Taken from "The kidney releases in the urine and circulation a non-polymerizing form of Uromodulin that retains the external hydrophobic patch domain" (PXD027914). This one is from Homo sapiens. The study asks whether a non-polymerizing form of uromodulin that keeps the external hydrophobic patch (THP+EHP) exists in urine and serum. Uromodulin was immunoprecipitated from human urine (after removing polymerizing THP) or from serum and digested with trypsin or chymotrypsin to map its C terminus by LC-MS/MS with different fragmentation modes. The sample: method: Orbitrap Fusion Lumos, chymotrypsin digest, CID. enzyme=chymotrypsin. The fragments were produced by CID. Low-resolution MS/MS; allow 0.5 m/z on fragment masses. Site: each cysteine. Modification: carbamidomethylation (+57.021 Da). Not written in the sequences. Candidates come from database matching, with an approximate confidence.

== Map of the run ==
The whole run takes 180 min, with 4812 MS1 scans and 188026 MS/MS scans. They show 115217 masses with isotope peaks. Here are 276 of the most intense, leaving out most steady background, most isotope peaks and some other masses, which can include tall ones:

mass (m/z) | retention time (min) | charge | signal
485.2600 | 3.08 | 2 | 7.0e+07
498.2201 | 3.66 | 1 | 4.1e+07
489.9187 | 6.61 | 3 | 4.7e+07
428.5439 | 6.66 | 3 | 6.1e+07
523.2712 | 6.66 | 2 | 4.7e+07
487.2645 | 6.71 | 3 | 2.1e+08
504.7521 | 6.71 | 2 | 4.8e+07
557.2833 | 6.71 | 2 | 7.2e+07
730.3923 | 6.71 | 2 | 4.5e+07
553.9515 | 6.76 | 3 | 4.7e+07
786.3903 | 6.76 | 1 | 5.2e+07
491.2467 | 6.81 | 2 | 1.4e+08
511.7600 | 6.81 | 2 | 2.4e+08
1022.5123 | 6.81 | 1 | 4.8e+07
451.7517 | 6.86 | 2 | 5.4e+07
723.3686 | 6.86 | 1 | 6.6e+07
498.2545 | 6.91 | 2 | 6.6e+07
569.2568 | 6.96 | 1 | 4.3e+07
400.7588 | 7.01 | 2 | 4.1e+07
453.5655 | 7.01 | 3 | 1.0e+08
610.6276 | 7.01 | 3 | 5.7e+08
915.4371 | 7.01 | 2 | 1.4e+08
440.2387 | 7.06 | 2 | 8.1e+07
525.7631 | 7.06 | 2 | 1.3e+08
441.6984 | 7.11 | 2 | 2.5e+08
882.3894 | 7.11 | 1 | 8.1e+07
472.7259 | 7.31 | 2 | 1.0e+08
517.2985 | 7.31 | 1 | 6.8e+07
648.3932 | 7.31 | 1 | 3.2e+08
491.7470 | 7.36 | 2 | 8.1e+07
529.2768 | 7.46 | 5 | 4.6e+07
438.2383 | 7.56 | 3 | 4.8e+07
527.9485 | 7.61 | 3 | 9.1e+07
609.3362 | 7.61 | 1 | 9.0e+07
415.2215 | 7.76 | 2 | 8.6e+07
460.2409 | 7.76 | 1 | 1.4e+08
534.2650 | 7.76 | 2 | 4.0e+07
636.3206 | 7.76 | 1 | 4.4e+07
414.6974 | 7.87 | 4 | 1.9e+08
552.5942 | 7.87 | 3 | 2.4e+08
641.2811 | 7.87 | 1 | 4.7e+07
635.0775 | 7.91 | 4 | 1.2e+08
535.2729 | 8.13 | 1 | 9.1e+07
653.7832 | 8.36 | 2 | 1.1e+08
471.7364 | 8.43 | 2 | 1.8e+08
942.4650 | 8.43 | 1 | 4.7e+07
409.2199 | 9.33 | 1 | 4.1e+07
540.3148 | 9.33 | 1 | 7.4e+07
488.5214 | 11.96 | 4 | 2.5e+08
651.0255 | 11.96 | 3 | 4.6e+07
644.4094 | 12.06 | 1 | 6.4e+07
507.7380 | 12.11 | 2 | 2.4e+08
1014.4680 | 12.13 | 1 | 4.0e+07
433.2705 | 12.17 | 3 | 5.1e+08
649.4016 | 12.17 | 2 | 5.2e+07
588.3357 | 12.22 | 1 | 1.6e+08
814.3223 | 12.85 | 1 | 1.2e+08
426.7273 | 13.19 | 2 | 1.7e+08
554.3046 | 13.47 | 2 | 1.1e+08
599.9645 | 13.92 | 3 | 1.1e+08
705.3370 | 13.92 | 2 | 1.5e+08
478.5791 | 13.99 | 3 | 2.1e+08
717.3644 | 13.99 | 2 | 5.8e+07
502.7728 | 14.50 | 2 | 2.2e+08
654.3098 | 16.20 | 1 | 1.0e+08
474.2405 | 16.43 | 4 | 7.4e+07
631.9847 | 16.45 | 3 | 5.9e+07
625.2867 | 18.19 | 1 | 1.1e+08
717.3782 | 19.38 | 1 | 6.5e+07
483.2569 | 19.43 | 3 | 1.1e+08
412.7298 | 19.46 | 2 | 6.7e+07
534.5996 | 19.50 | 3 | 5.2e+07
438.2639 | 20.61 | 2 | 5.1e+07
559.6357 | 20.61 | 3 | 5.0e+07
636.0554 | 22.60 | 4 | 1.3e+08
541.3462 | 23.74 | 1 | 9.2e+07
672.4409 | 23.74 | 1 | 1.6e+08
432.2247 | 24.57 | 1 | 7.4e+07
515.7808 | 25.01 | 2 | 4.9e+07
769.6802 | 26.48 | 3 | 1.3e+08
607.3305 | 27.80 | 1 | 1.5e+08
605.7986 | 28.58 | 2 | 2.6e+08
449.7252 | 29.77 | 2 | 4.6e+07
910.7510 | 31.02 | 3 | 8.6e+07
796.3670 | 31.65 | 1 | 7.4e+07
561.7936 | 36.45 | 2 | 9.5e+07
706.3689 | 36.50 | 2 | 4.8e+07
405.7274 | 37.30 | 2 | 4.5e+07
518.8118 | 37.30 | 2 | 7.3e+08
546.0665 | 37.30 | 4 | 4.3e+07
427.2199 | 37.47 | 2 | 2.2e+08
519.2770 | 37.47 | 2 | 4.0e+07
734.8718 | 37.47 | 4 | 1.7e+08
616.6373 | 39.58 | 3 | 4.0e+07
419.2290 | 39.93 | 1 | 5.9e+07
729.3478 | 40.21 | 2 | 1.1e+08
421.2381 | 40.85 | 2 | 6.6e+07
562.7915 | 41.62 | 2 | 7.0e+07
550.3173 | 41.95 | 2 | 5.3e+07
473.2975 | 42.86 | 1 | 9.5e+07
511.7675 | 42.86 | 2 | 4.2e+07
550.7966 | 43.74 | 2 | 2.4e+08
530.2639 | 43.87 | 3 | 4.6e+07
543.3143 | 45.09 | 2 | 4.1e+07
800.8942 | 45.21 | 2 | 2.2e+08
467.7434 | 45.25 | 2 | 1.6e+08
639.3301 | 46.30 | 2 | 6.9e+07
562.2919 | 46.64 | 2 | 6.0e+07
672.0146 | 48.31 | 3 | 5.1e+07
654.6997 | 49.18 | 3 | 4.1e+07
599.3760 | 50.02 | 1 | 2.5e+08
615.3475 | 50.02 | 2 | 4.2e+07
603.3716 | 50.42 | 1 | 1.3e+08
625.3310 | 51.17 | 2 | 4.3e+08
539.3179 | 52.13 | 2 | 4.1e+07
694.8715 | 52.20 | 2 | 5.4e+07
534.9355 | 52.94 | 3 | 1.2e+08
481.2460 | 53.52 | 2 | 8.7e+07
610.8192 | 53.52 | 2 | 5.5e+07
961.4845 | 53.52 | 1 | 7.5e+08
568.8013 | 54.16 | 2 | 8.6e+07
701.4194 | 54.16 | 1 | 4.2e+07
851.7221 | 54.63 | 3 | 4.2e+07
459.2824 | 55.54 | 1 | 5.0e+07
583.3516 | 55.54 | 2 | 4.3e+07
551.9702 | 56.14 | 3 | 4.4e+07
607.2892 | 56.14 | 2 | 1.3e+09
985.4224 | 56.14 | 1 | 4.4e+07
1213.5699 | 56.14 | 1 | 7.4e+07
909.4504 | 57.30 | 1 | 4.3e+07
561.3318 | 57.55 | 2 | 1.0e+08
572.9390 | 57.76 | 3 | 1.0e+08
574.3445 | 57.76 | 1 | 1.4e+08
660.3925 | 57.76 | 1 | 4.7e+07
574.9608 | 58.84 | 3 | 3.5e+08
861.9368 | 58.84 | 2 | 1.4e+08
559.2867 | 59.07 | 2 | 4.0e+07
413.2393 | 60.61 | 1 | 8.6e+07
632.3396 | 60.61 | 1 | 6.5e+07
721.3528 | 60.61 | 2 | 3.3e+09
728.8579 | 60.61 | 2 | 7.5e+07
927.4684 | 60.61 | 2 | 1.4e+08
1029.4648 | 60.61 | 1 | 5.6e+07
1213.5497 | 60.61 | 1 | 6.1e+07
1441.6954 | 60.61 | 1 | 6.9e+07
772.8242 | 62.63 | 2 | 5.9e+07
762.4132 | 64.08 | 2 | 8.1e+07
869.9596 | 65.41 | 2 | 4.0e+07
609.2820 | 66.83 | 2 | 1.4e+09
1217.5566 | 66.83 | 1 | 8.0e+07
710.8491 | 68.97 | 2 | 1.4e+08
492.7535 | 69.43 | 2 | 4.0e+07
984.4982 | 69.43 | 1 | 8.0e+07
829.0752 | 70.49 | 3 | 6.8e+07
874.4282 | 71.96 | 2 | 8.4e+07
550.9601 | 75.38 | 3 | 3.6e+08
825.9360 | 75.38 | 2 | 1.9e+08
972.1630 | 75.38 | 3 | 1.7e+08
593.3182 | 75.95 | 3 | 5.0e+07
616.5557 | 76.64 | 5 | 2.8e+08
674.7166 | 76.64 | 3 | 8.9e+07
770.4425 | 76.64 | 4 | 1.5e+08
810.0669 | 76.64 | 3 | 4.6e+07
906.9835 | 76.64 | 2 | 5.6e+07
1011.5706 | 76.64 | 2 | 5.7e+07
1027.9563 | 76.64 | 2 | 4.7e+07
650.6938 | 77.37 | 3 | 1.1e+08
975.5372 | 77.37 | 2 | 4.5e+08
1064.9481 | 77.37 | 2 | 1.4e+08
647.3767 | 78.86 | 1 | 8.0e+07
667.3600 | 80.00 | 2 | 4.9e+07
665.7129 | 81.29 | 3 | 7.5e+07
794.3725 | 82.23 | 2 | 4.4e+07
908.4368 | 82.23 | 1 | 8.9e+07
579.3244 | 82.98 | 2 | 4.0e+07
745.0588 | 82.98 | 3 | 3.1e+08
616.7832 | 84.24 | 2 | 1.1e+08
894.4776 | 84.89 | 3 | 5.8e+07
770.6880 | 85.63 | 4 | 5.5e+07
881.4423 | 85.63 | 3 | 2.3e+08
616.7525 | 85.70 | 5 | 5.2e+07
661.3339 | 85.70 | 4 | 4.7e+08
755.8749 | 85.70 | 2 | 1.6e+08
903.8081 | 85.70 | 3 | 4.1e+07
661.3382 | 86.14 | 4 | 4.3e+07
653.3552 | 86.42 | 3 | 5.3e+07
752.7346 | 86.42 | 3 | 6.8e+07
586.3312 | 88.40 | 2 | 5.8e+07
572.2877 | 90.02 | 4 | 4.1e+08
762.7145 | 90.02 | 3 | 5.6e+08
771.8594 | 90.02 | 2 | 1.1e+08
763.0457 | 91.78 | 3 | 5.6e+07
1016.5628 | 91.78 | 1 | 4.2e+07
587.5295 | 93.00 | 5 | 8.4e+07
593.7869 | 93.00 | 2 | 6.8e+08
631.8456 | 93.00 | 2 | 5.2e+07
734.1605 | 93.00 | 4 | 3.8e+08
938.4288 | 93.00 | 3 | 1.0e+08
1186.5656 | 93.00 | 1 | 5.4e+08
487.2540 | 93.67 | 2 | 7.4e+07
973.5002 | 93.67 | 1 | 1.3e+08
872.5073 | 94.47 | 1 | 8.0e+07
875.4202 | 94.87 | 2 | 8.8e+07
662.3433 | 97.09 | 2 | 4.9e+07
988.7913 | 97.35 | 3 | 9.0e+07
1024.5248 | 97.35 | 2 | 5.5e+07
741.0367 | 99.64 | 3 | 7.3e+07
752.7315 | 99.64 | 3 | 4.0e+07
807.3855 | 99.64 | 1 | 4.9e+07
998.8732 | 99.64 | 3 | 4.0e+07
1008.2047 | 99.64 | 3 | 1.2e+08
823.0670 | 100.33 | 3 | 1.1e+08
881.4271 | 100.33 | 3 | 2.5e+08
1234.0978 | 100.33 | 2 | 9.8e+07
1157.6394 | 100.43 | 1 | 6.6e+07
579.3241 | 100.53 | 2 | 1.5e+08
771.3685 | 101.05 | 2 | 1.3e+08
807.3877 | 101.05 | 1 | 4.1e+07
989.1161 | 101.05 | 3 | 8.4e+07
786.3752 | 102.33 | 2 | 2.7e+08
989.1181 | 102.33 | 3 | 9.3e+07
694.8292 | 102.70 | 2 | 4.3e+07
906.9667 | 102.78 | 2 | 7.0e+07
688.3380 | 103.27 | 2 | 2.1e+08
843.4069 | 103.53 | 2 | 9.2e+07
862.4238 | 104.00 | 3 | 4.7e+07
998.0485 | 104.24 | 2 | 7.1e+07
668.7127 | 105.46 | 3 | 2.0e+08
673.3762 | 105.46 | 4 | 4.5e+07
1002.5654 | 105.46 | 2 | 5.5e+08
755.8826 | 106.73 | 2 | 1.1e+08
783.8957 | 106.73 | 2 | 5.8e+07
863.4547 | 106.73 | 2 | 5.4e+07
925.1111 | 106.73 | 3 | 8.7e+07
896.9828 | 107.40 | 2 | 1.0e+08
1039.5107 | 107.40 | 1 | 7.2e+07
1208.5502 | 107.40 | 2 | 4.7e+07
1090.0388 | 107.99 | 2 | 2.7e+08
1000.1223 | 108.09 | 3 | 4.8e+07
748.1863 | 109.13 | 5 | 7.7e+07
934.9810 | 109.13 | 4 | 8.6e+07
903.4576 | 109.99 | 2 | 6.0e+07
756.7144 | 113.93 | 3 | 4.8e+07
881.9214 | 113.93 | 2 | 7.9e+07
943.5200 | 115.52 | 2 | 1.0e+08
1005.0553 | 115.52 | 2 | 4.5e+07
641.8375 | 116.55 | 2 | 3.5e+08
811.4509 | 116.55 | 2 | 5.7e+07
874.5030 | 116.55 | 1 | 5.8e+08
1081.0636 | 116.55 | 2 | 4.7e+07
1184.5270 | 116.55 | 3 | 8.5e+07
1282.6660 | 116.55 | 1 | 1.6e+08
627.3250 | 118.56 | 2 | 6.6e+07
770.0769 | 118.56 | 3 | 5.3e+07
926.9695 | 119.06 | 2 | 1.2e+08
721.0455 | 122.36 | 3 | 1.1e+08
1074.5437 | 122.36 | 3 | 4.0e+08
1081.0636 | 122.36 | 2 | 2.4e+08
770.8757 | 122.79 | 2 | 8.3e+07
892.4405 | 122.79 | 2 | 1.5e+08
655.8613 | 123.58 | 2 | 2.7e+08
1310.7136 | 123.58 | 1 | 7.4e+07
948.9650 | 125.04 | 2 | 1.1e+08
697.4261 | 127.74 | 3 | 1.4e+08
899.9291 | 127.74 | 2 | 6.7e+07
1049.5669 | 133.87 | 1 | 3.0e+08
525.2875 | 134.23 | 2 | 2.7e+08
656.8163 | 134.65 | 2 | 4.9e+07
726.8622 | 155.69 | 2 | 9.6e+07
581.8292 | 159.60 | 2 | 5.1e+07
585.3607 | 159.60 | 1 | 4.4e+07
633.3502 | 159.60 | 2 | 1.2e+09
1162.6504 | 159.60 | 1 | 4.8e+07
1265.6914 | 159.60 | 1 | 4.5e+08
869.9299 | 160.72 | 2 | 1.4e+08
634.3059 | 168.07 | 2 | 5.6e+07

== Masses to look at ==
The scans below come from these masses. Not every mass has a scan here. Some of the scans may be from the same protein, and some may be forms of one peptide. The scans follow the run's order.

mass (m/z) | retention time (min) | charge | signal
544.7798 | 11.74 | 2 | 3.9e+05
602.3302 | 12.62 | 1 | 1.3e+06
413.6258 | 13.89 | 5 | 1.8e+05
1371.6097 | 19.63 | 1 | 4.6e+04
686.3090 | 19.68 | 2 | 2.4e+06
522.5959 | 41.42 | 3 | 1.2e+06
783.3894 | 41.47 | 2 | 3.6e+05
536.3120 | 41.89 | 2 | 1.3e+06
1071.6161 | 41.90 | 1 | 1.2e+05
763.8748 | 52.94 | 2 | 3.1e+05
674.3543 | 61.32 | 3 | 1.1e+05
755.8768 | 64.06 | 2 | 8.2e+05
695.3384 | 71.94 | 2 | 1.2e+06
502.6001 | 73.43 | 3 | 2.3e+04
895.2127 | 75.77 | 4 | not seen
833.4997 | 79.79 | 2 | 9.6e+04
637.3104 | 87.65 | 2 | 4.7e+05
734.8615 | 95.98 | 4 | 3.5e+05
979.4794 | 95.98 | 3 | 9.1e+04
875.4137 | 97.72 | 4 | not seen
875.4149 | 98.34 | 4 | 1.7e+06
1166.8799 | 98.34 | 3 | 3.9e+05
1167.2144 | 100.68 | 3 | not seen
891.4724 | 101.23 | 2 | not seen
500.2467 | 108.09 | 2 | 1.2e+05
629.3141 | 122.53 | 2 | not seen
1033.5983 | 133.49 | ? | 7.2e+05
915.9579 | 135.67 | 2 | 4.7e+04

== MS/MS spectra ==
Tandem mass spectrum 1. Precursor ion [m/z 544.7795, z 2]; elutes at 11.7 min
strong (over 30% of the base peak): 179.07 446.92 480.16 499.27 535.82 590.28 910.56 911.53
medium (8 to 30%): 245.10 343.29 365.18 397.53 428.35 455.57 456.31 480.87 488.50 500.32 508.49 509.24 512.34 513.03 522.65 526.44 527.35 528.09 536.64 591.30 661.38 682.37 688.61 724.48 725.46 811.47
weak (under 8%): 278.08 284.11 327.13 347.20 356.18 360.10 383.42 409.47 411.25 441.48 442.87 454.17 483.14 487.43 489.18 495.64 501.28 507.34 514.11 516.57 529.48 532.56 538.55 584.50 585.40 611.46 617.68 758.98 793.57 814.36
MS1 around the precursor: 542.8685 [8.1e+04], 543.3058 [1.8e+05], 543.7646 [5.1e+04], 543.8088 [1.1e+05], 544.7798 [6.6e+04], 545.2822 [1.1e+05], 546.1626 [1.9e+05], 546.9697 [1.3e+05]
Peak labels: 179.07 = y1+ +C, 278.08 = y2+ +V, 365.18 = y3+ +S, 590.28 = y5+ +PQ, 661.38 = y6+ +A, 428.35 = b4+, 499.27 = b5+ +A, 724.48 = b7+ +PQ, 811.47 = b8+ +S, 910.56 = b9+ +V, 347.20 = y3-H2O+, 411.25 = b4-NH3+, 793.57 = b8-H2O+, 535.82 = parent-H2O++, 500.32 = b5+ isotope, 591.30 = y5+ isotope, 725.46 = b7+ isotope, 911.53 = b9+ isotope
Sequences that fit: {"RVTAAPQSVC": "99%"}

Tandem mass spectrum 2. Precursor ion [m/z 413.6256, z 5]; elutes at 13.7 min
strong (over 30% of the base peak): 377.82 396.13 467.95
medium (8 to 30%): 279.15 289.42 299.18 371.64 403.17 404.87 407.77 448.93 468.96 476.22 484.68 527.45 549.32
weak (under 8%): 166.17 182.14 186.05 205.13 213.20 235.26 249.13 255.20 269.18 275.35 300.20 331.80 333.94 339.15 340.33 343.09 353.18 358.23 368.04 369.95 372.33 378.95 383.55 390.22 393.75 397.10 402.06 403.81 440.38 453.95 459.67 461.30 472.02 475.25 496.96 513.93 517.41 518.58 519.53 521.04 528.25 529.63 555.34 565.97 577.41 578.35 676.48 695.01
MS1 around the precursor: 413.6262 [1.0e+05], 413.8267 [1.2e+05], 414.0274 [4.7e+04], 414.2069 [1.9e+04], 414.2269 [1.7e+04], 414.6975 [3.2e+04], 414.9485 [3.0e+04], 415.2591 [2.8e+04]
Peak labels: 182.14 = y1+ +Y, 448.93 = y7++, 377.82 = y9+++ +PH, 440.38 = b4+, 577.41 = b5+ +H, 289.42 = b5++, 676.48 = b6+ +V, 403.17 = b7++ +E, 467.95 = b8++ +E, 549.32 = a5+
Sequences that fit: {"ARLVHVEEPHTETVRKY": "99%"}

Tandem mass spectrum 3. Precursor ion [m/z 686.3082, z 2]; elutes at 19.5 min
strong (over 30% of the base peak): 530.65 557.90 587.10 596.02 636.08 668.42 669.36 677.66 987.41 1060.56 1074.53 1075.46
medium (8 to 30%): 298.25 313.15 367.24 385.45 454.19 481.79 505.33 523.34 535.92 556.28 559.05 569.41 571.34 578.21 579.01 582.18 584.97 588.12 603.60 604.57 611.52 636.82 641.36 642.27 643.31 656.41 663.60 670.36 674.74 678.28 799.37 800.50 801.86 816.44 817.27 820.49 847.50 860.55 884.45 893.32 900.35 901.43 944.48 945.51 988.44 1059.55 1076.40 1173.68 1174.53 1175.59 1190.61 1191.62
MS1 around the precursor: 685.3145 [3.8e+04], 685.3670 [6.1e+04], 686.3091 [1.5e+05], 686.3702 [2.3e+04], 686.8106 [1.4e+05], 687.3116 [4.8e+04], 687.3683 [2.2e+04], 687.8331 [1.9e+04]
Peak labels: 313.15 = y2+ +MY, 556.28 = y4+ +KD, 799.37 = y6+ +NE, 900.35 = y7+ +T, 987.41 = y8+ +S, 1074.53 = y9+ +S, 636.08 = y11++ +PV, 298.25 = b3+ +TPV, 816.44 = b8+, 944.48 = b9+ +K, 1059.55 = b10+ +D, 1190.61 = b11+ +M, 596.02 = b11++, 367.24 = b4-H2O+, 454.19 = b5-H2O+, 669.36 = b7-H2O+, 677.66 = parent-H2O++, 800.50 = y6+ isotope, 817.27 = b8+ isotope, 901.43 = y7+ isotope, 945.51 = b9+ isotope, 988.44 = y8+ isotope
Sequences that fit: {"TPVSSTNEKDMY": "99%"}

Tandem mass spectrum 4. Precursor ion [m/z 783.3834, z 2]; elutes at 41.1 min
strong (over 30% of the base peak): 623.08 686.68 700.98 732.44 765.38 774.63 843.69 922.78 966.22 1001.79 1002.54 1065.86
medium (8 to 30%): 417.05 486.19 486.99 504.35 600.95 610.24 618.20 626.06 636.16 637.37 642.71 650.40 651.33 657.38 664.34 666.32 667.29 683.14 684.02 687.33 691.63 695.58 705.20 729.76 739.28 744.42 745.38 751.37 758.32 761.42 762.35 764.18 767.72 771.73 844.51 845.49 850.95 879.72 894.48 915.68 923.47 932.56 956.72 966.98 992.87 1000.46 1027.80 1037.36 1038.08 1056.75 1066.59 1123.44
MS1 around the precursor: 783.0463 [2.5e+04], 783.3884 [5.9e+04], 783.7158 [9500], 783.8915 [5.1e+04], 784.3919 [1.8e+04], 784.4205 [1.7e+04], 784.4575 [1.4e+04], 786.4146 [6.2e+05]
Peak labels: 732.44 = y7+, 845.49 = y8+ +L, 932.56 = y9+ +S, 623.08 = y12++ +PSQ, 1002.54 = b10+, 774.63 = parent-H2O++
Sequences that fit: {"SFSPSQSLPASHAHL": "85%"}

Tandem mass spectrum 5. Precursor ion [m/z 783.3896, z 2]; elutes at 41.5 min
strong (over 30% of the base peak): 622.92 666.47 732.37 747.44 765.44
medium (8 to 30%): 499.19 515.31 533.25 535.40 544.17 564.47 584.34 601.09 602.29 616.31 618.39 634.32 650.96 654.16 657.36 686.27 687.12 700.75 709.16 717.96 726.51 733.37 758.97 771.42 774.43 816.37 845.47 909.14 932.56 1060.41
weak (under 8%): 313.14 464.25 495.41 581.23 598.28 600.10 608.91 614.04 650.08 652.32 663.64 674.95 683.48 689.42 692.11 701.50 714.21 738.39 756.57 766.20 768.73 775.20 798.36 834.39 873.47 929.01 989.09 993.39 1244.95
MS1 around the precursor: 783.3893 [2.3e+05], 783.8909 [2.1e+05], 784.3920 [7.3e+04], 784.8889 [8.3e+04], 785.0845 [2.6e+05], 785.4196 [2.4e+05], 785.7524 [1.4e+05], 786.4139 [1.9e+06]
The same precursor as scan 4 and at about the same time. Shared peaks include scan 4's y7+, y8+, y9+ and y12++.
Peak labels: 732.37 = y7+, 845.47 = y8+ +L, 932.56 = y9+ +S, 622.92 = y12++ +PSQ, 666.47 = y13++ +S, 634.32 = b6+, 834.39 = b8+ +SL, 717.96 = b14++, 657.36 = y13-H2O++, 616.31 = b6-H2O+, 816.37 = b8-H2O+, 774.43 = parent-H2O++, 733.37 = y7+ isotope
Sequences that fit: {"SFSPSQSLPASHAHL": "99%"}

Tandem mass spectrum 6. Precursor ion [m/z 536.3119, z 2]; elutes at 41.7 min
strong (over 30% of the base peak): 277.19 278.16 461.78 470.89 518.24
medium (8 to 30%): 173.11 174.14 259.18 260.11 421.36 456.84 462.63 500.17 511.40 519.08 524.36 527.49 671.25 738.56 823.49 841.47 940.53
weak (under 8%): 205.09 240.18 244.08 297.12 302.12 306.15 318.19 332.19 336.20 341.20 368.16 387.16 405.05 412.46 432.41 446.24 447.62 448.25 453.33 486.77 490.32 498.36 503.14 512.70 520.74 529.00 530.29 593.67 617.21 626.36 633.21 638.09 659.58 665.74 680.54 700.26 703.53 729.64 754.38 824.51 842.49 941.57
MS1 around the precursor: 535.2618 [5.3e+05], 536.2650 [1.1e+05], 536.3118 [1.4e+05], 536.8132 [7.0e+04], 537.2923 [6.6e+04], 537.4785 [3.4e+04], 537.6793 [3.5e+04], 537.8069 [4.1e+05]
Peak labels: 318.19 = y3+ +SVL, 446.24 = y4+ +Q, 341.20 = b3+ +ALR, 511.40 = b5+ +AV, 626.36 = b6+ +D, 754.38 = b7+ +Q, 841.47 = b8+ +S, 421.36 = b8++, 940.53 = b9+ +V, 470.89 = b9++, 823.49 = b8-H2O+, 527.49 = parent-H2O++, 842.49 = b8+ isotope, 941.57 = b9+ isotope
Sequences that fit: {"ALRAVDQSVL": "99%"}

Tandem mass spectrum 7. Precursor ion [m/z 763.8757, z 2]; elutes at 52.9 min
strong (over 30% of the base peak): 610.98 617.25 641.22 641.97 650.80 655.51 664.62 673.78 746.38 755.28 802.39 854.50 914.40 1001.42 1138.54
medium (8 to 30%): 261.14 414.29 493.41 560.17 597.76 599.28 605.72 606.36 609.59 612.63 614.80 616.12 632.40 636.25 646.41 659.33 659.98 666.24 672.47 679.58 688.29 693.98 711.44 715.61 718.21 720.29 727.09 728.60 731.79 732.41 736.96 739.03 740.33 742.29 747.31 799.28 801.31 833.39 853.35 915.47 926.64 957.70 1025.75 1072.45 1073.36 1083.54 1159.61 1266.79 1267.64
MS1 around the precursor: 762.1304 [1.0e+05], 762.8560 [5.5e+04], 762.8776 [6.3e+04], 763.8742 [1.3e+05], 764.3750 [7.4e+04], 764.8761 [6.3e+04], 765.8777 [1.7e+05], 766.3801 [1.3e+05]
Peak labels: 926.64 = y9+, 1138.54 = y11+ +PD, 1266.79 = y12+ +K, 261.14 = b2+ +LM(+15.99), 672.47 = b6+, 801.31 = b7+ +E, 914.40 = b8+ +L, 1001.42 = b9+ +S, 1072.45 = b10+ +A, 1159.61 = b11+ +S, 755.28 = parent-H2O++, 1073.36 = b10+ isotope, 1267.64 = y12+ isotope
Sequences that fit: {"LM(+15.99)KPDAELSASSVY": "99%"}

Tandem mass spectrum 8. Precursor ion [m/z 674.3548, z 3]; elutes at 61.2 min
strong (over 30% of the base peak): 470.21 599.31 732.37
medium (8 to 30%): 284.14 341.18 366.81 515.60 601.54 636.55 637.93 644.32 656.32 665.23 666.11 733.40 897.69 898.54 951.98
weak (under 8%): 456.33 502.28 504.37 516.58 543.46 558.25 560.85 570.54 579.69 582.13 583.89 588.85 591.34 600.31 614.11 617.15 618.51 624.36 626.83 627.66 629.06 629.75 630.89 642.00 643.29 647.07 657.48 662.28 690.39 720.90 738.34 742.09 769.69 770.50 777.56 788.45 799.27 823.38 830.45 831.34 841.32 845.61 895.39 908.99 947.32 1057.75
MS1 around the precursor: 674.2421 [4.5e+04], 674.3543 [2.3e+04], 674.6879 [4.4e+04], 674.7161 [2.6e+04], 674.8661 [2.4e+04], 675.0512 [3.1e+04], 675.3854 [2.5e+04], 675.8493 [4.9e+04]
Peak labels: 732.37 = y7+, 366.81 = y7++, 845.61 = y8+ +L, 897.69 = y17++, 456.33 = b4+, 543.46 = b5+ +S, 690.39 = b6+ +F, 777.56 = b7+ +S, 588.85 = b11++, 636.55 = b12-H2O++, 733.40 = y7+ isotope
Sequences that fit: {"KVDLSFSPSQSLPASHAHL": "99%"}

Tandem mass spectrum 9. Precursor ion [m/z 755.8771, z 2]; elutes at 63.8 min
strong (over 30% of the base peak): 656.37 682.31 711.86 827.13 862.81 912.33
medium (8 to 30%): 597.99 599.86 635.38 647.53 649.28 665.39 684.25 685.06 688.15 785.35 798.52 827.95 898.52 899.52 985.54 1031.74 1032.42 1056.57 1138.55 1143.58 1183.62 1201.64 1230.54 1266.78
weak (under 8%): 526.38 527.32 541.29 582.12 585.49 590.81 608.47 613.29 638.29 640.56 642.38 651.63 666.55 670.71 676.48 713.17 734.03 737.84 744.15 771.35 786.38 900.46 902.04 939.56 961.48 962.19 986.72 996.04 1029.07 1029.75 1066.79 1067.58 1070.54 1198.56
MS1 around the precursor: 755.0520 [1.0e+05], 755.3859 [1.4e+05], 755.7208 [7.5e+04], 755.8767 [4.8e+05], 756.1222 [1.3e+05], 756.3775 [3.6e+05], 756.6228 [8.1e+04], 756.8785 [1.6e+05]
Against scan 7, the neutral mass is about 16.00 Da lighter. Recurring here: scan 7's y11+ and y12+. Shifted by that mass: scan 7's b6+ to 656.37, b7+ to 785.35, b8+ to 898.52, b9+ to 985.54, b10+ to 1056.57.
Peak labels: 526.38 = y5+, 613.29 = y6+ +S, 1138.55 = y11+, 1266.78 = y12+ +K, 656.37 = b6+, 785.35 = b7+ +E, 898.52 = b8+ +L, 985.54 = b9+ +S, 1056.57 = b10+ +A, 1143.58 = b11+ +S, 1230.54 = b12+ +S, 665.39 = b13++ +V, 638.29 = b6-H2O+, 786.38 = b7+ isotope, 899.52 = b8+ isotope
Sequences that fit: {"LMKPDAELSASSVY": "99%"}

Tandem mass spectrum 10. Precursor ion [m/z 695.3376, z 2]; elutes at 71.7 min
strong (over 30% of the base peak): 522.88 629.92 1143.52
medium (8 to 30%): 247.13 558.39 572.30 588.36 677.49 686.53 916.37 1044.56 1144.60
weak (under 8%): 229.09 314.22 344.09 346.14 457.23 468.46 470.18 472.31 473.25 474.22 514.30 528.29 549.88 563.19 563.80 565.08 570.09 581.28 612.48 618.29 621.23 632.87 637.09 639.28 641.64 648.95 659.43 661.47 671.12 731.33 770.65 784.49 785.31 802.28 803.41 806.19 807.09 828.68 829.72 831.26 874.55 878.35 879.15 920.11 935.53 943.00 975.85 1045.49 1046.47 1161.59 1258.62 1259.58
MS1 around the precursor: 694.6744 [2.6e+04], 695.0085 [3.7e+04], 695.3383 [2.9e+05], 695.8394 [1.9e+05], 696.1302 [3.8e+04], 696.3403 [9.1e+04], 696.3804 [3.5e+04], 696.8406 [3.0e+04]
Peak labels: 247.13 = y2+ +DL, 346.14 = y3+ +V, 474.22 = y4+ +K, 588.36 = y5+ +N, 659.43 = y6+ +A, 344.09 = b3+ +DVE, 618.29 = b5+ +NC, 731.33 = b6+ +L, 802.28 = b7+ +A, 916.37 = b8+ +N, 1044.56 = b9+ +K, 522.88 = b9++, 1143.52 = b10+ +V, 572.30 = b10++, 1258.62 = b11+ +D, 629.92 = b11++, 229.09 = y2-H2O+, 457.23 = y4-NH3+, 785.31 = b7-NH3+, 686.53 = parent-H2O++, 803.41 = b7+ isotope, 1045.49 = b9+ isotope, 1144.60 = b10+ isotope, 1259.58 = b11+ isotope
Sequences that fit: {"DVENCLANKVDL": "99%"}

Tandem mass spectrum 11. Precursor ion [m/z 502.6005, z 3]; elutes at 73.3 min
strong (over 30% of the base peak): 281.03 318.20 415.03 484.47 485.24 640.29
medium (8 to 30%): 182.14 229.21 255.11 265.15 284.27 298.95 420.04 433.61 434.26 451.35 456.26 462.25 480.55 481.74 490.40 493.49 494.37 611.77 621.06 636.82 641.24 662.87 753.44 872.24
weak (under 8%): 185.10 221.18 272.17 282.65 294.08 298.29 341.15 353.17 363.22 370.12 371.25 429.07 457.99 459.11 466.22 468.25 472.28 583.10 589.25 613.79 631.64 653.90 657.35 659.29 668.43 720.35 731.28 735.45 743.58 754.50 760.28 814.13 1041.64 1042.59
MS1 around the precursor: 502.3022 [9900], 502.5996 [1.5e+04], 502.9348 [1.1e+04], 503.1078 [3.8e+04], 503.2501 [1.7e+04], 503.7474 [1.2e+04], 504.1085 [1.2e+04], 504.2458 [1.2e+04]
Peak labels: 182.14 = y1+ +Y, 468.25 = y4+ +SAK, 640.29 = y6+ +GD, 484.47 = y9++ +DVI, 611.77 = y12++ +PTG, 668.43 = y13++ +L, 284.27 = b3+ +AVL, 433.61 = b9++, 462.25 = b10++ +G, 662.87 = b14++, 451.35 = y4-NH3+, 653.90 = b14-H2O++, 753.44 = y7+ or b8+, 641.24 = y6+ isotope
Sequences that fit: {"AVLPTGDVIGDSAKY": "99%"}

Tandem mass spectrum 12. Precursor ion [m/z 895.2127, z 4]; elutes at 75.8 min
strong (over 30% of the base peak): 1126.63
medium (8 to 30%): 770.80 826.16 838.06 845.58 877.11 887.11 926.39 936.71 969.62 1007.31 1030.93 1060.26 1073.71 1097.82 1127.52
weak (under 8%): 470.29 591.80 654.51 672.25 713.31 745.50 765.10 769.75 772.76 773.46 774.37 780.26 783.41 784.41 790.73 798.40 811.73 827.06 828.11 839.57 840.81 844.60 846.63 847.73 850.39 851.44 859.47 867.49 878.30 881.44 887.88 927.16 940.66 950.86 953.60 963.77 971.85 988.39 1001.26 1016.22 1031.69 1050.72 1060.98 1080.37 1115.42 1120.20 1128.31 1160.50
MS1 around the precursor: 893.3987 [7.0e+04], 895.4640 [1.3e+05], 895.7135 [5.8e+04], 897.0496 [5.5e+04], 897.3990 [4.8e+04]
Peak labels: 1126.63 = y10+, 887.11 = y16++, 936.71 = y17++ +V, 926.39 = y25+++, 1073.71 = y29+++, 672.25 = b7+, 783.41 = b8-H2O+
Sequences that fit: {"TVSAEALESQELCGTEVPSVPEHGRKDTVIKPL with an M+1 precursor": "98%"}

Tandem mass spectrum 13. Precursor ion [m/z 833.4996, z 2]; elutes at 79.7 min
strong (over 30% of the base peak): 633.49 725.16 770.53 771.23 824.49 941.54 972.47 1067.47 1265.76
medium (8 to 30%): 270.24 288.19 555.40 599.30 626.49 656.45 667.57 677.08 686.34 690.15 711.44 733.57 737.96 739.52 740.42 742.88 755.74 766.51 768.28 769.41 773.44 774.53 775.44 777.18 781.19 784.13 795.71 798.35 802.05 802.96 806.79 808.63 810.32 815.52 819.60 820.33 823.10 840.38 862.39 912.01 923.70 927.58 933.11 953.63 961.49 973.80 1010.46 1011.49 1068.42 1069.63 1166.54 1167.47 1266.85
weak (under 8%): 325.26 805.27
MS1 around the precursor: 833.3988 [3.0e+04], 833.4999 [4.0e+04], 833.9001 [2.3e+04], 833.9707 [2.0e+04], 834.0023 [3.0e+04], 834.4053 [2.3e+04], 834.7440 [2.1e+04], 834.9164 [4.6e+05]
Peak labels: 555.40 = y5+, 626.49 = y6+ +A, 739.52 = y7+ +I, 941.54 = y9+ +SD, 1069.63 = y10+ +K, 1265.76 = y12+ +PV, 633.49 = y12++, 733.57 = y14++ +SI, 927.58 = b9+, 270.24 = y2-H2O+ or b3-H2O+, 288.19 = b3+ or y2+, 690.15 = y13++ or b14++, 824.49 = parent-H2O++, 740.42 = y7+ isotope, 1266.85 = y12+ isotope
Sequences that fit: {"SISIPVKSDIAPVARL": "99%"}

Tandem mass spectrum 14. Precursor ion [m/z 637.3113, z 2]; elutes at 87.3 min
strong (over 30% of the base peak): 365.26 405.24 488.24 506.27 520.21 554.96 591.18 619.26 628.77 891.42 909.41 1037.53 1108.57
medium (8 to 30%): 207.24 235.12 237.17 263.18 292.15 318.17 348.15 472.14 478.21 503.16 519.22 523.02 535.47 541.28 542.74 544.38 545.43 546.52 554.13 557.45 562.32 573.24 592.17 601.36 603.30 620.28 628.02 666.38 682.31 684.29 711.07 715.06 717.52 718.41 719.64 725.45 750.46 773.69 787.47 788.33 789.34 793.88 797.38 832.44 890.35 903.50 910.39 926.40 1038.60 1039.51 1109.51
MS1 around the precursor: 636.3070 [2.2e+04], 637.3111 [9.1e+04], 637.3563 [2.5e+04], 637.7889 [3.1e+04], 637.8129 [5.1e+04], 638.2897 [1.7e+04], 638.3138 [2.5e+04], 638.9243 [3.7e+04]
Peak labels: 237.17 = y2+ +AF, 365.26 = y3+ +K, 478.21 = y4+ +L, 535.47 = y5+ +G, 682.31 = y6+ +M(+15.99), 797.38 = y7+ +D, 926.40 = y8+ +E, 1039.51 = y9+ +L, 520.21 = y9++, 235.12 = b2+ +SF, 348.15 = b3+ +L, 909.41 = b8+, 1037.53 = b9+ +K, 1108.57 = b10+ +A, 554.96 = b10++, 891.42 = b8-H2O+, 628.77 = parent-H2O++, 910.39 = b8+ isotope, 1038.60 = b9+ isotope, 1109.51 = b10+ isotope
Sequences that fit: {"SFLEDM(+15.99)GLKAF": "99%"}

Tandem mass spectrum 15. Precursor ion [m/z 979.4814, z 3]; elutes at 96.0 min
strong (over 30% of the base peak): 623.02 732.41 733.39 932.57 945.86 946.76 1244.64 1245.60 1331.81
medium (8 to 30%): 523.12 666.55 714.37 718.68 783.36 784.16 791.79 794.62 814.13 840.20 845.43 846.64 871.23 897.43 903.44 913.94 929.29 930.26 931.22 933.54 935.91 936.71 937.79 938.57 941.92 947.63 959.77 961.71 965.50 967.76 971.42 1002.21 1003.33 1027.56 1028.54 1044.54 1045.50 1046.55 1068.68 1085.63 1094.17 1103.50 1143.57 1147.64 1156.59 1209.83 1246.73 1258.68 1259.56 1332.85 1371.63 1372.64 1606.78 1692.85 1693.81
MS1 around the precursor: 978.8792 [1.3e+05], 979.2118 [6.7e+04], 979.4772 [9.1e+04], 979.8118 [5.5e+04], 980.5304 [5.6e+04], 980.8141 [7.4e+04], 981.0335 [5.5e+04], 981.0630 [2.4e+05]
Compared with scan 8, this peptide measures about 915.38 Da heavier. Shared peaks include that scan's y7+, y8+ and y17++. Moved by the same mass, divided by the ion's charge: scan 8's b4+ to 1371.63 (b12+ here), b7+ to 1692.85 (b15+ here), b11++ to 1046.55 (b19++ here).
Peak labels: 732.41 = y7+, 845.43 = y8+ +L, 932.57 = y9+ +S, 1147.64 = y11+ +SQ, 1244.64 = y12+ +P, 623.02 = y12++, 1331.81 = y13+ +S, 666.55 = y13++, 783.36 = y15++ +SF, 840.20 = y16++ +L, 897.43 = y17++ +D, 946.76 = y18++ +V, 1044.54 = b9+, 1143.57 = b10+ +V, 1258.68 = b11+ +D, 1371.63 = b12+ +L, 1692.85 = b15+ +SFS, 1003.33 = b18++ +PSQ, 1046.55 = b19++ +S, 1002.21 = y19-H2O++, 1027.56 = b9-NH3+, 794.62 = b14-H2O++, 1094.17 = b20-H2O++, 714.37 = b6-NH3+ or y7-H2O+, 1103.50 = y21++ or b20++, 733.39 = y7+ isotope, 933.54 = y9+ isotope, 1245.60 = y12+ isotope, 1259.56 = b11+ isotope, 1332.85 = y13+ isotope, 1372.64 = b12+ isotope, 1693.81 = b15+ isotope
Sequences that fit: {"DVENCLANKVDLSFSPSQSLPASHAHL": "90%"}

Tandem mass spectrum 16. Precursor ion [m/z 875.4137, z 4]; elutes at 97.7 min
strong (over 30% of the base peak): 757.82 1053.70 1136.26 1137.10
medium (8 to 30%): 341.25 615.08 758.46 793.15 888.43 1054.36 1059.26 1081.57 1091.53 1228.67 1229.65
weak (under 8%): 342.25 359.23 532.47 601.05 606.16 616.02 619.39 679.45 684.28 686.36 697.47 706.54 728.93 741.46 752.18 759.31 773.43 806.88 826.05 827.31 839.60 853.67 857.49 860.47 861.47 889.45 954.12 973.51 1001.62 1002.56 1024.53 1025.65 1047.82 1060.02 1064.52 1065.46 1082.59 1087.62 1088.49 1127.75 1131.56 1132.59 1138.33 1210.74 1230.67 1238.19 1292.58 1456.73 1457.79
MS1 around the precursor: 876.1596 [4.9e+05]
Peak labels: 839.60 = y13++, 1059.26 = y17++, 1087.62 = y18++ +G, 1136.26 = y19++ +P, 757.82 = y19+++, 806.88 = y20+++ +F, 1238.19 = y21++ +G, 1053.70 = y27+++, 1091.53 = y28+++ +L, 341.25 = b3+ +NLL, 1024.53 = b9+, 1081.57 = b10+ +G, 1228.67 = b11+ +F, 615.08 = b11++, 1064.52 = b10-NH3+, 1025.65 = b9+ isotope, 1065.46 = b10-NH3+ isotope, 1082.59 = b10+ isotope, 1229.65 = b11+ isotope
Sequences that fit: {"NLLPEKDLTGFPGPLNDQDN(+0.98)EDCINRHNVY": "30%", "NLLPEKDLTGFPGPLNDQ(+0.98)DNEDCINRHNVY": "20%", "NLLPEKDLTGFPGPLNDQDNEDCIN(+0.98)RHNVY": "15%", "NLLPEKDLTGFPGPLNDQDNEDCINRHN(+0.98)VY": "10%"}

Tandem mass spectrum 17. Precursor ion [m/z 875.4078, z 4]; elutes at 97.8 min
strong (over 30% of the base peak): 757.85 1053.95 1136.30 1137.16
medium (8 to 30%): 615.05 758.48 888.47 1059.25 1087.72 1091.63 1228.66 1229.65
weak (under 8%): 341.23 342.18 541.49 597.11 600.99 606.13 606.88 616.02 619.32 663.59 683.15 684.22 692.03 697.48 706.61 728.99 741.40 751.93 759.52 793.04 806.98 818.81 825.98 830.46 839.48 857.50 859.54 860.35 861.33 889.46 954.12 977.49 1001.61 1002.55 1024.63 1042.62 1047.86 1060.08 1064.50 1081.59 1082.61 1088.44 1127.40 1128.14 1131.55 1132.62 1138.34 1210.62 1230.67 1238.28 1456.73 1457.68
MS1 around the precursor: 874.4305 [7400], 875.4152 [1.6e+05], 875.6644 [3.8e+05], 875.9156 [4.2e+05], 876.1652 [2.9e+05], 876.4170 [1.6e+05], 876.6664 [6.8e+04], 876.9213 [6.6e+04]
Peak labels: 1059.25 = y17++, 1087.72 = y18++ +G, 1136.30 = y19++ +P, 757.85 = y19+++, 806.98 = y20+++ +F, 825.98 = y21+++ +G, 1053.95 = y27+++, 1091.63 = y28+++ +L, 341.23 = b3+ +NLL, 1024.63 = b9+, 1081.59 = b10+ +G, 1228.66 = b11+ +F, 615.05 = b11++, 663.59 = b12++ +P, 1001.61 = y16-H2O++, 1082.61 = b10+ isotope, 1229.65 = b11+ isotope
Sequences that fit: {"NLLPEKDLTGFPGPLNDQDNEDCINRHN(+0.98)VY": "25%", "NLLPEKDLTGFPGPLNDQDNEDCIN(+0.98)RHNVY": "20%", "NLLPEKDLTGFPGPLNDQDN(+0.98)EDCINRHNVY": "20%", "NLLPEKDLTGFPGPLNDQ(+0.98)DNEDCINRHNVY": "15%"}

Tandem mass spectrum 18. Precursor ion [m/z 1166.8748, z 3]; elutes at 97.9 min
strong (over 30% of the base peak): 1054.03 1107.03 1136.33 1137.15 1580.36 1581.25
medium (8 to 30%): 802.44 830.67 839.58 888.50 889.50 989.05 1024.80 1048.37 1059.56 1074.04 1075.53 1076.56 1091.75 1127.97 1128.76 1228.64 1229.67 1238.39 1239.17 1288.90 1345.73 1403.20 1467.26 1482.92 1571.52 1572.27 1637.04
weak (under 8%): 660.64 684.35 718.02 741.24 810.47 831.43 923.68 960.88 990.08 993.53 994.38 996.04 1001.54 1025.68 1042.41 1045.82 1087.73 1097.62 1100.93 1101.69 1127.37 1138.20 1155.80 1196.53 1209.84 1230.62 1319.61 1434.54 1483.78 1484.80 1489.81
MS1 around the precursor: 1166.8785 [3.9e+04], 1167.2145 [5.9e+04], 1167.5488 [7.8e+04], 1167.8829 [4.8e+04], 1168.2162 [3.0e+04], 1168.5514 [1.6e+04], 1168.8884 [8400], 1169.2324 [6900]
Peak labels: 802.44 = y6+, 1075.53 = y8+ +CI, 1319.61 = y10+ +ED, 1434.54 = y11+ +N(+0.98), 718.02 = y11++, 839.58 = y13++ +QD, 1087.73 = y18++, 1136.33 = y19++ +P, 1209.84 = y20++ +F, 1238.39 = y21++ +G, 1288.90 = y22++ +T, 810.47 = b7+, 923.68 = b8+ +L, 1228.64 = b11+ +TGF, 1001.54 = y16-H2O++, 1076.56 = y8+ isotope, 1229.67 = b11+ isotope
Sequences that fit: {"NLLPEKDLTGFPGPLNDQDN(+0.98)EDCINRHNVY": "75%"}

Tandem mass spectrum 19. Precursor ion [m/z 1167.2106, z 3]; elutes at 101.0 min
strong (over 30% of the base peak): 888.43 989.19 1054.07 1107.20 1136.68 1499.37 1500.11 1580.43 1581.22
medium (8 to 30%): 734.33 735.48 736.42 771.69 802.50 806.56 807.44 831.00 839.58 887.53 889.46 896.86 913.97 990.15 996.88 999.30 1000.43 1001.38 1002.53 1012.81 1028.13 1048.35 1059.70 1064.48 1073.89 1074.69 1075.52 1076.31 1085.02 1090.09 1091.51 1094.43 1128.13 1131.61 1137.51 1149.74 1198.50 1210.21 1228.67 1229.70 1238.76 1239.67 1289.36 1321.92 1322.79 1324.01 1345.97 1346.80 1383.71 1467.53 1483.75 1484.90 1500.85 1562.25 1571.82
Peak labels: 802.50 = y6+, 1075.52 = y8+ +CI, 839.58 = y13++, 1059.70 = y17++, 1136.68 = y19++ +PG, 1210.21 = y20++ +F, 1238.76 = y21++ +G, 1289.36 = y22++ +T, 1345.97 = y23++ +L, 1467.53 = y25++ +KD, 1580.43 = y27++ +PE, 1054.07 = y27+++, 1228.67 = b11+, 1107.20 = b29+++, 1091.51 = b20++ or y28+++, 1229.70 = b11+ isotope
Sequences that fit: {"NLLPEKDLTGFPGPLN(+0.98)DQDN(+0.98)EDCINRHNVY": "45%", "NLLPEKDLTGFPGPLN(+0.98)DQ(+0.98)DNEDCINRHNVY": "20%", "NLLPEKDLTGFPGPLNDQ(+0.98)DN(+0.98)EDCINRHNVY": "5%", "NLLPEKDLTGFPGPLN(+0.98)DQDNEDCINRHN(+0.98)VY": "5%"}

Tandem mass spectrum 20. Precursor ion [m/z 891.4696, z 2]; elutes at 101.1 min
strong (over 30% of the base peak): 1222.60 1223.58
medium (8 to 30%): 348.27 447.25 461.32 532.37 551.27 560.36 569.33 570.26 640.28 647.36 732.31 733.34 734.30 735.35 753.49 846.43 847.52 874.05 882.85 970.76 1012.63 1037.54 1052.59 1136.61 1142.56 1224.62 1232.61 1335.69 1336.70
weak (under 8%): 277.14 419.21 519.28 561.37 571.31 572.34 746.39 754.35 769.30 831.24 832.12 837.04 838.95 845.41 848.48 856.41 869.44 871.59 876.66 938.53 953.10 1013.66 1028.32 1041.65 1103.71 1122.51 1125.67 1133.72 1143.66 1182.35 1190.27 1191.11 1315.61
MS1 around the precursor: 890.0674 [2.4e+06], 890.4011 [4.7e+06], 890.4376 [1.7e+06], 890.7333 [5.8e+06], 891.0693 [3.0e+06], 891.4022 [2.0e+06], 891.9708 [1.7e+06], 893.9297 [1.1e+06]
Peak labels: 640.28 = y6+, 1222.60 = y12+, 1335.69 = y13+ +L, 277.14 = b2+ +IY, 348.27 = b3+ +A, 447.25 = b4+ +V, 560.36 = b5+ +L, 1142.56 = b11+, 419.21 = a4+, 532.37 = a5+, 753.49 = y7+ or y15++, 561.37 = b5+ isotope, 1143.66 = b11+ isotope, 1223.58 = y12+ isotope, 1336.70 = y13+ isotope
Sequences that fit: {"IYAVLPTGDVIGDSAKY": "90%"}

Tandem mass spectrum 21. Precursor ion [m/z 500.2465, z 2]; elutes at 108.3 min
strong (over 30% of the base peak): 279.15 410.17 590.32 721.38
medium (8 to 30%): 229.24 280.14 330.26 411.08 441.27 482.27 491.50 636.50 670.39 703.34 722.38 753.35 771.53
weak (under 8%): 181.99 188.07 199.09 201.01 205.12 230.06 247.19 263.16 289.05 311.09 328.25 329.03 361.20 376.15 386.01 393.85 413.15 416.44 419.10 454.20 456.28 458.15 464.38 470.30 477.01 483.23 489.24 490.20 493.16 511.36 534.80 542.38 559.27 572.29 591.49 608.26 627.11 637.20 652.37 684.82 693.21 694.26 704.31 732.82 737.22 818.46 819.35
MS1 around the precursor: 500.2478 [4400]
Peak labels: 181.99 = y1+ +Y, 279.15 = y2+ +P, 410.17 = y3+ +M, 753.35 = y6+ +ELT, 247.19 = b2+ +FV, 376.15 = b3+ +E, 489.24 = b4+ +L, 590.32 = b5+ +T, 721.38 = b6+ +M, 818.46 = b7+ +P, 493.16 = y4-H2O+, 229.24 = b2-H2O+, 572.29 = b5-H2O+, 703.34 = b6-H2O+, 491.50 = parent-H2O++, 411.08 = y3+ isotope, 591.49 = b5+ isotope, 704.31 = b6-H2O+ isotope, 722.38 = b6+ isotope
Sequences that fit: {"FVELTMPY": "99%"}

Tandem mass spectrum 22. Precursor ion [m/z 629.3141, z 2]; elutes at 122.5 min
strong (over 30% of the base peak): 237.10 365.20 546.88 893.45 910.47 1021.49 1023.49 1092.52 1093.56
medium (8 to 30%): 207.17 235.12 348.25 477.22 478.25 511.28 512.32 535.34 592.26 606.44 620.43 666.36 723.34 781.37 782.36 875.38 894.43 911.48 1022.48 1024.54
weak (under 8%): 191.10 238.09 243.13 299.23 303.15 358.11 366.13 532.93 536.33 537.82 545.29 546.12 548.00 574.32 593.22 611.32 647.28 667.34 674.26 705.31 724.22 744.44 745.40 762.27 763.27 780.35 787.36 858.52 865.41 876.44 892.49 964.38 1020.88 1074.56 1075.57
Against scan 14, this peptide measures about 15.99 Da lighter. Shared peaks include that scan's b2+, b3+, y2+, y3+ and y5+. Shifted by that mass, divided by the ion's charge: scan 14's b8+ to 893.45, b9+ to 1021.49, b10+ to 1092.52, b10++ to 546.88, y6+ to 666.36.
Peak labels: 237.10 = y2+ +AF, 365.20 = y3+ +K, 535.34 = y5+ +GL, 666.36 = y6+ +M, 781.37 = y7+ +D, 910.47 = y8+ +E, 1023.49 = y9+ +L, 512.32 = y9++, 235.12 = b2+ +SF, 348.25 = b3+ +L, 477.22 = b4+ +E, 592.26 = b5+ +D, 723.34 = b6+ +M, 780.35 = b7+ +G, 893.45 = b8+ +L, 1021.49 = b9+ +K, 511.28 = b9++, 1092.52 = b10+ +A, 546.88 = b10++, 892.49 = y8-H2O+, 574.32 = b5-H2O+, 705.31 = b6-H2O+, 762.27 = b7-H2O+, 875.38 = b8-H2O+, 1074.56 = b10-H2O+, 207.17 = a2+, 865.41 = a8+, 620.43 = parent-H2O++, 366.13 = y3+ isotope, 536.33 = y5+ isotope, 593.22 = b5+ isotope, 667.34 = y6+ isotope, 724.22 = b6+ isotope, 763.27 = b7-H2O+ isotope, 782.36 = y7+ isotope, 876.44 = b8-H2O+ isotope, 894.43 = b8+ isotope, 911.48 = y8+ isotope, 1022.48 = b9+ isotope, 1024.54 = y9+ isotope, 1093.56 = b10+ isotope
Sequences that fit: {"SFLEDMGLKAF": "99%"}

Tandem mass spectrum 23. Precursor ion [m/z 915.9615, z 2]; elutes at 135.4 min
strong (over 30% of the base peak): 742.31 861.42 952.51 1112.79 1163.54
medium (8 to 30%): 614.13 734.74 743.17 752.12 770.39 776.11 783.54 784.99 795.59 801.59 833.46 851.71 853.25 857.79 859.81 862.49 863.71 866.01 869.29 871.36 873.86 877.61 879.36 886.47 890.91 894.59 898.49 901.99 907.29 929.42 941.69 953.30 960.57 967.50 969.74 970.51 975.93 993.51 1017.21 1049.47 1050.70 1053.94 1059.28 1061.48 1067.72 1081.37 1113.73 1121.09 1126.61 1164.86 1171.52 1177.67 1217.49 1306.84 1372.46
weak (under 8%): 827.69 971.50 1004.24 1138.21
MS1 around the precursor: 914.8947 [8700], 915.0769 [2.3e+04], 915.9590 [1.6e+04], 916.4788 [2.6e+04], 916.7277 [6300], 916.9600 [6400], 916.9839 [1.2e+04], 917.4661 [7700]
Peak labels: 861.42 = y7+, 960.57 = y8+ +V, 1061.48 = y9+ +T, 1217.49 = y11+ +GV, 770.39 = b9+, 871.36 = b10+ +T, 970.51 = b11+ +V, 952.51 = b11-H2O+, 862.49 = y7+ isotope, 971.50 = b11+ isotope
Sequences that fit: {"SAGVAEVGVTVPDTITEW": "90%"}

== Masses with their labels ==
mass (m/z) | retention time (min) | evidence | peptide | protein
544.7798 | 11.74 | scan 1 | RVTAAPQSVC | A2M
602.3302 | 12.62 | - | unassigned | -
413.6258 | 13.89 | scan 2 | ARLVHVEEPHTETVRKY | A2M
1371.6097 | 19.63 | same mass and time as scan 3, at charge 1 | TPVSSTNEKDMY | A2M
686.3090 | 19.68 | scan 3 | TPVSSTNEKDMY | A2M
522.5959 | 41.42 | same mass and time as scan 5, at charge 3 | SFSPSQSLPASHAHL | A2M
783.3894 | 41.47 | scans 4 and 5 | SFSPSQSLPASHAHL | A2M
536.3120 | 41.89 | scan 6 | ALRAVDQSVL | A2M (or a close relative)
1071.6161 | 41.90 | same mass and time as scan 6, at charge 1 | ALRAVDQSVL | A2M (or a close relative)
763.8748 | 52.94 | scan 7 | LM(+15.99)KPDAELSASSVY | A2M
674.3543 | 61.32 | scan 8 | KVDLSFSPSQSLPASHAHL | A2M
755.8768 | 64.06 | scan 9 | LMKPDAELSASSVY | A2M
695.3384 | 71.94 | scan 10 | DVENCLANKVDL | A2M
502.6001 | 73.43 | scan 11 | AVLPTGDVIGDSAKY | A2M
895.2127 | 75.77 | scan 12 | TVSAEALESQELCGTEVPSVPEHGRKDTVIKPL with an M+1 precursor | A2M
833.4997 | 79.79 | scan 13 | SISIPVKSDIAPVARL | A2M
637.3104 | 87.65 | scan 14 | SFLEDM(+15.99)GLKAF | A2M
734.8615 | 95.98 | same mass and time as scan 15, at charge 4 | DVENCLANKVDLSFSPSQSLPASHAHL | A2M
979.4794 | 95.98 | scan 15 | DVENCLANKVDLSFSPSQSLPASHAHL | A2M
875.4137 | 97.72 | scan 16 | NLLPEKDLTGFPGPLNDQDN(+0.98)EDCINRHNVY (only a guess) | A2M, if the peptide is right
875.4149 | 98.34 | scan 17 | NLLPEKDLTGFPGPLNDQDNEDCINRHN(+0.98)VY (only a guess) | A2M, if the peptide is right
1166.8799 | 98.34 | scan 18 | NLLPEKDLTGFPGPLNDQDN(+0.98)EDCINRHNVY (uncertain) | A2M, if the peptide is right
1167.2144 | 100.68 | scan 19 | NLLPEKDLTGFPGPLN(+0.98)DQDN(+0.98)EDCINRHNVY (only a guess) | A2M, if the peptide is right
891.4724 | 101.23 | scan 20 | IYAVLPTGDVIGDSAKY | A2M
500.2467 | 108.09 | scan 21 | FVELTMPY | A2M (or a close relative)
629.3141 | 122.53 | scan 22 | SFLEDMGLKAF | A2M
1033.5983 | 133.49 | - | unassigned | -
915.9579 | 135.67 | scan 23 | SAGVAEVGVTVPDTITEW | A2M

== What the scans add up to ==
- Scans 1, 2, 3, 4, 5, 6, 7, 8, 9, 10, 11, 12, 13, 14, 15, 20, 21, 22 and 23: 16 peptides of Alpha-2-macroglobulin (A2M, P01023). These scans cover residues 525-540, 542-619, 656-678, 718-734, 748-765, 793-800 and 871-903 of its 1474 residues. 2 of the peptides could also come from a close relative. Scans 16, 17, 18 and 19 may belong here too.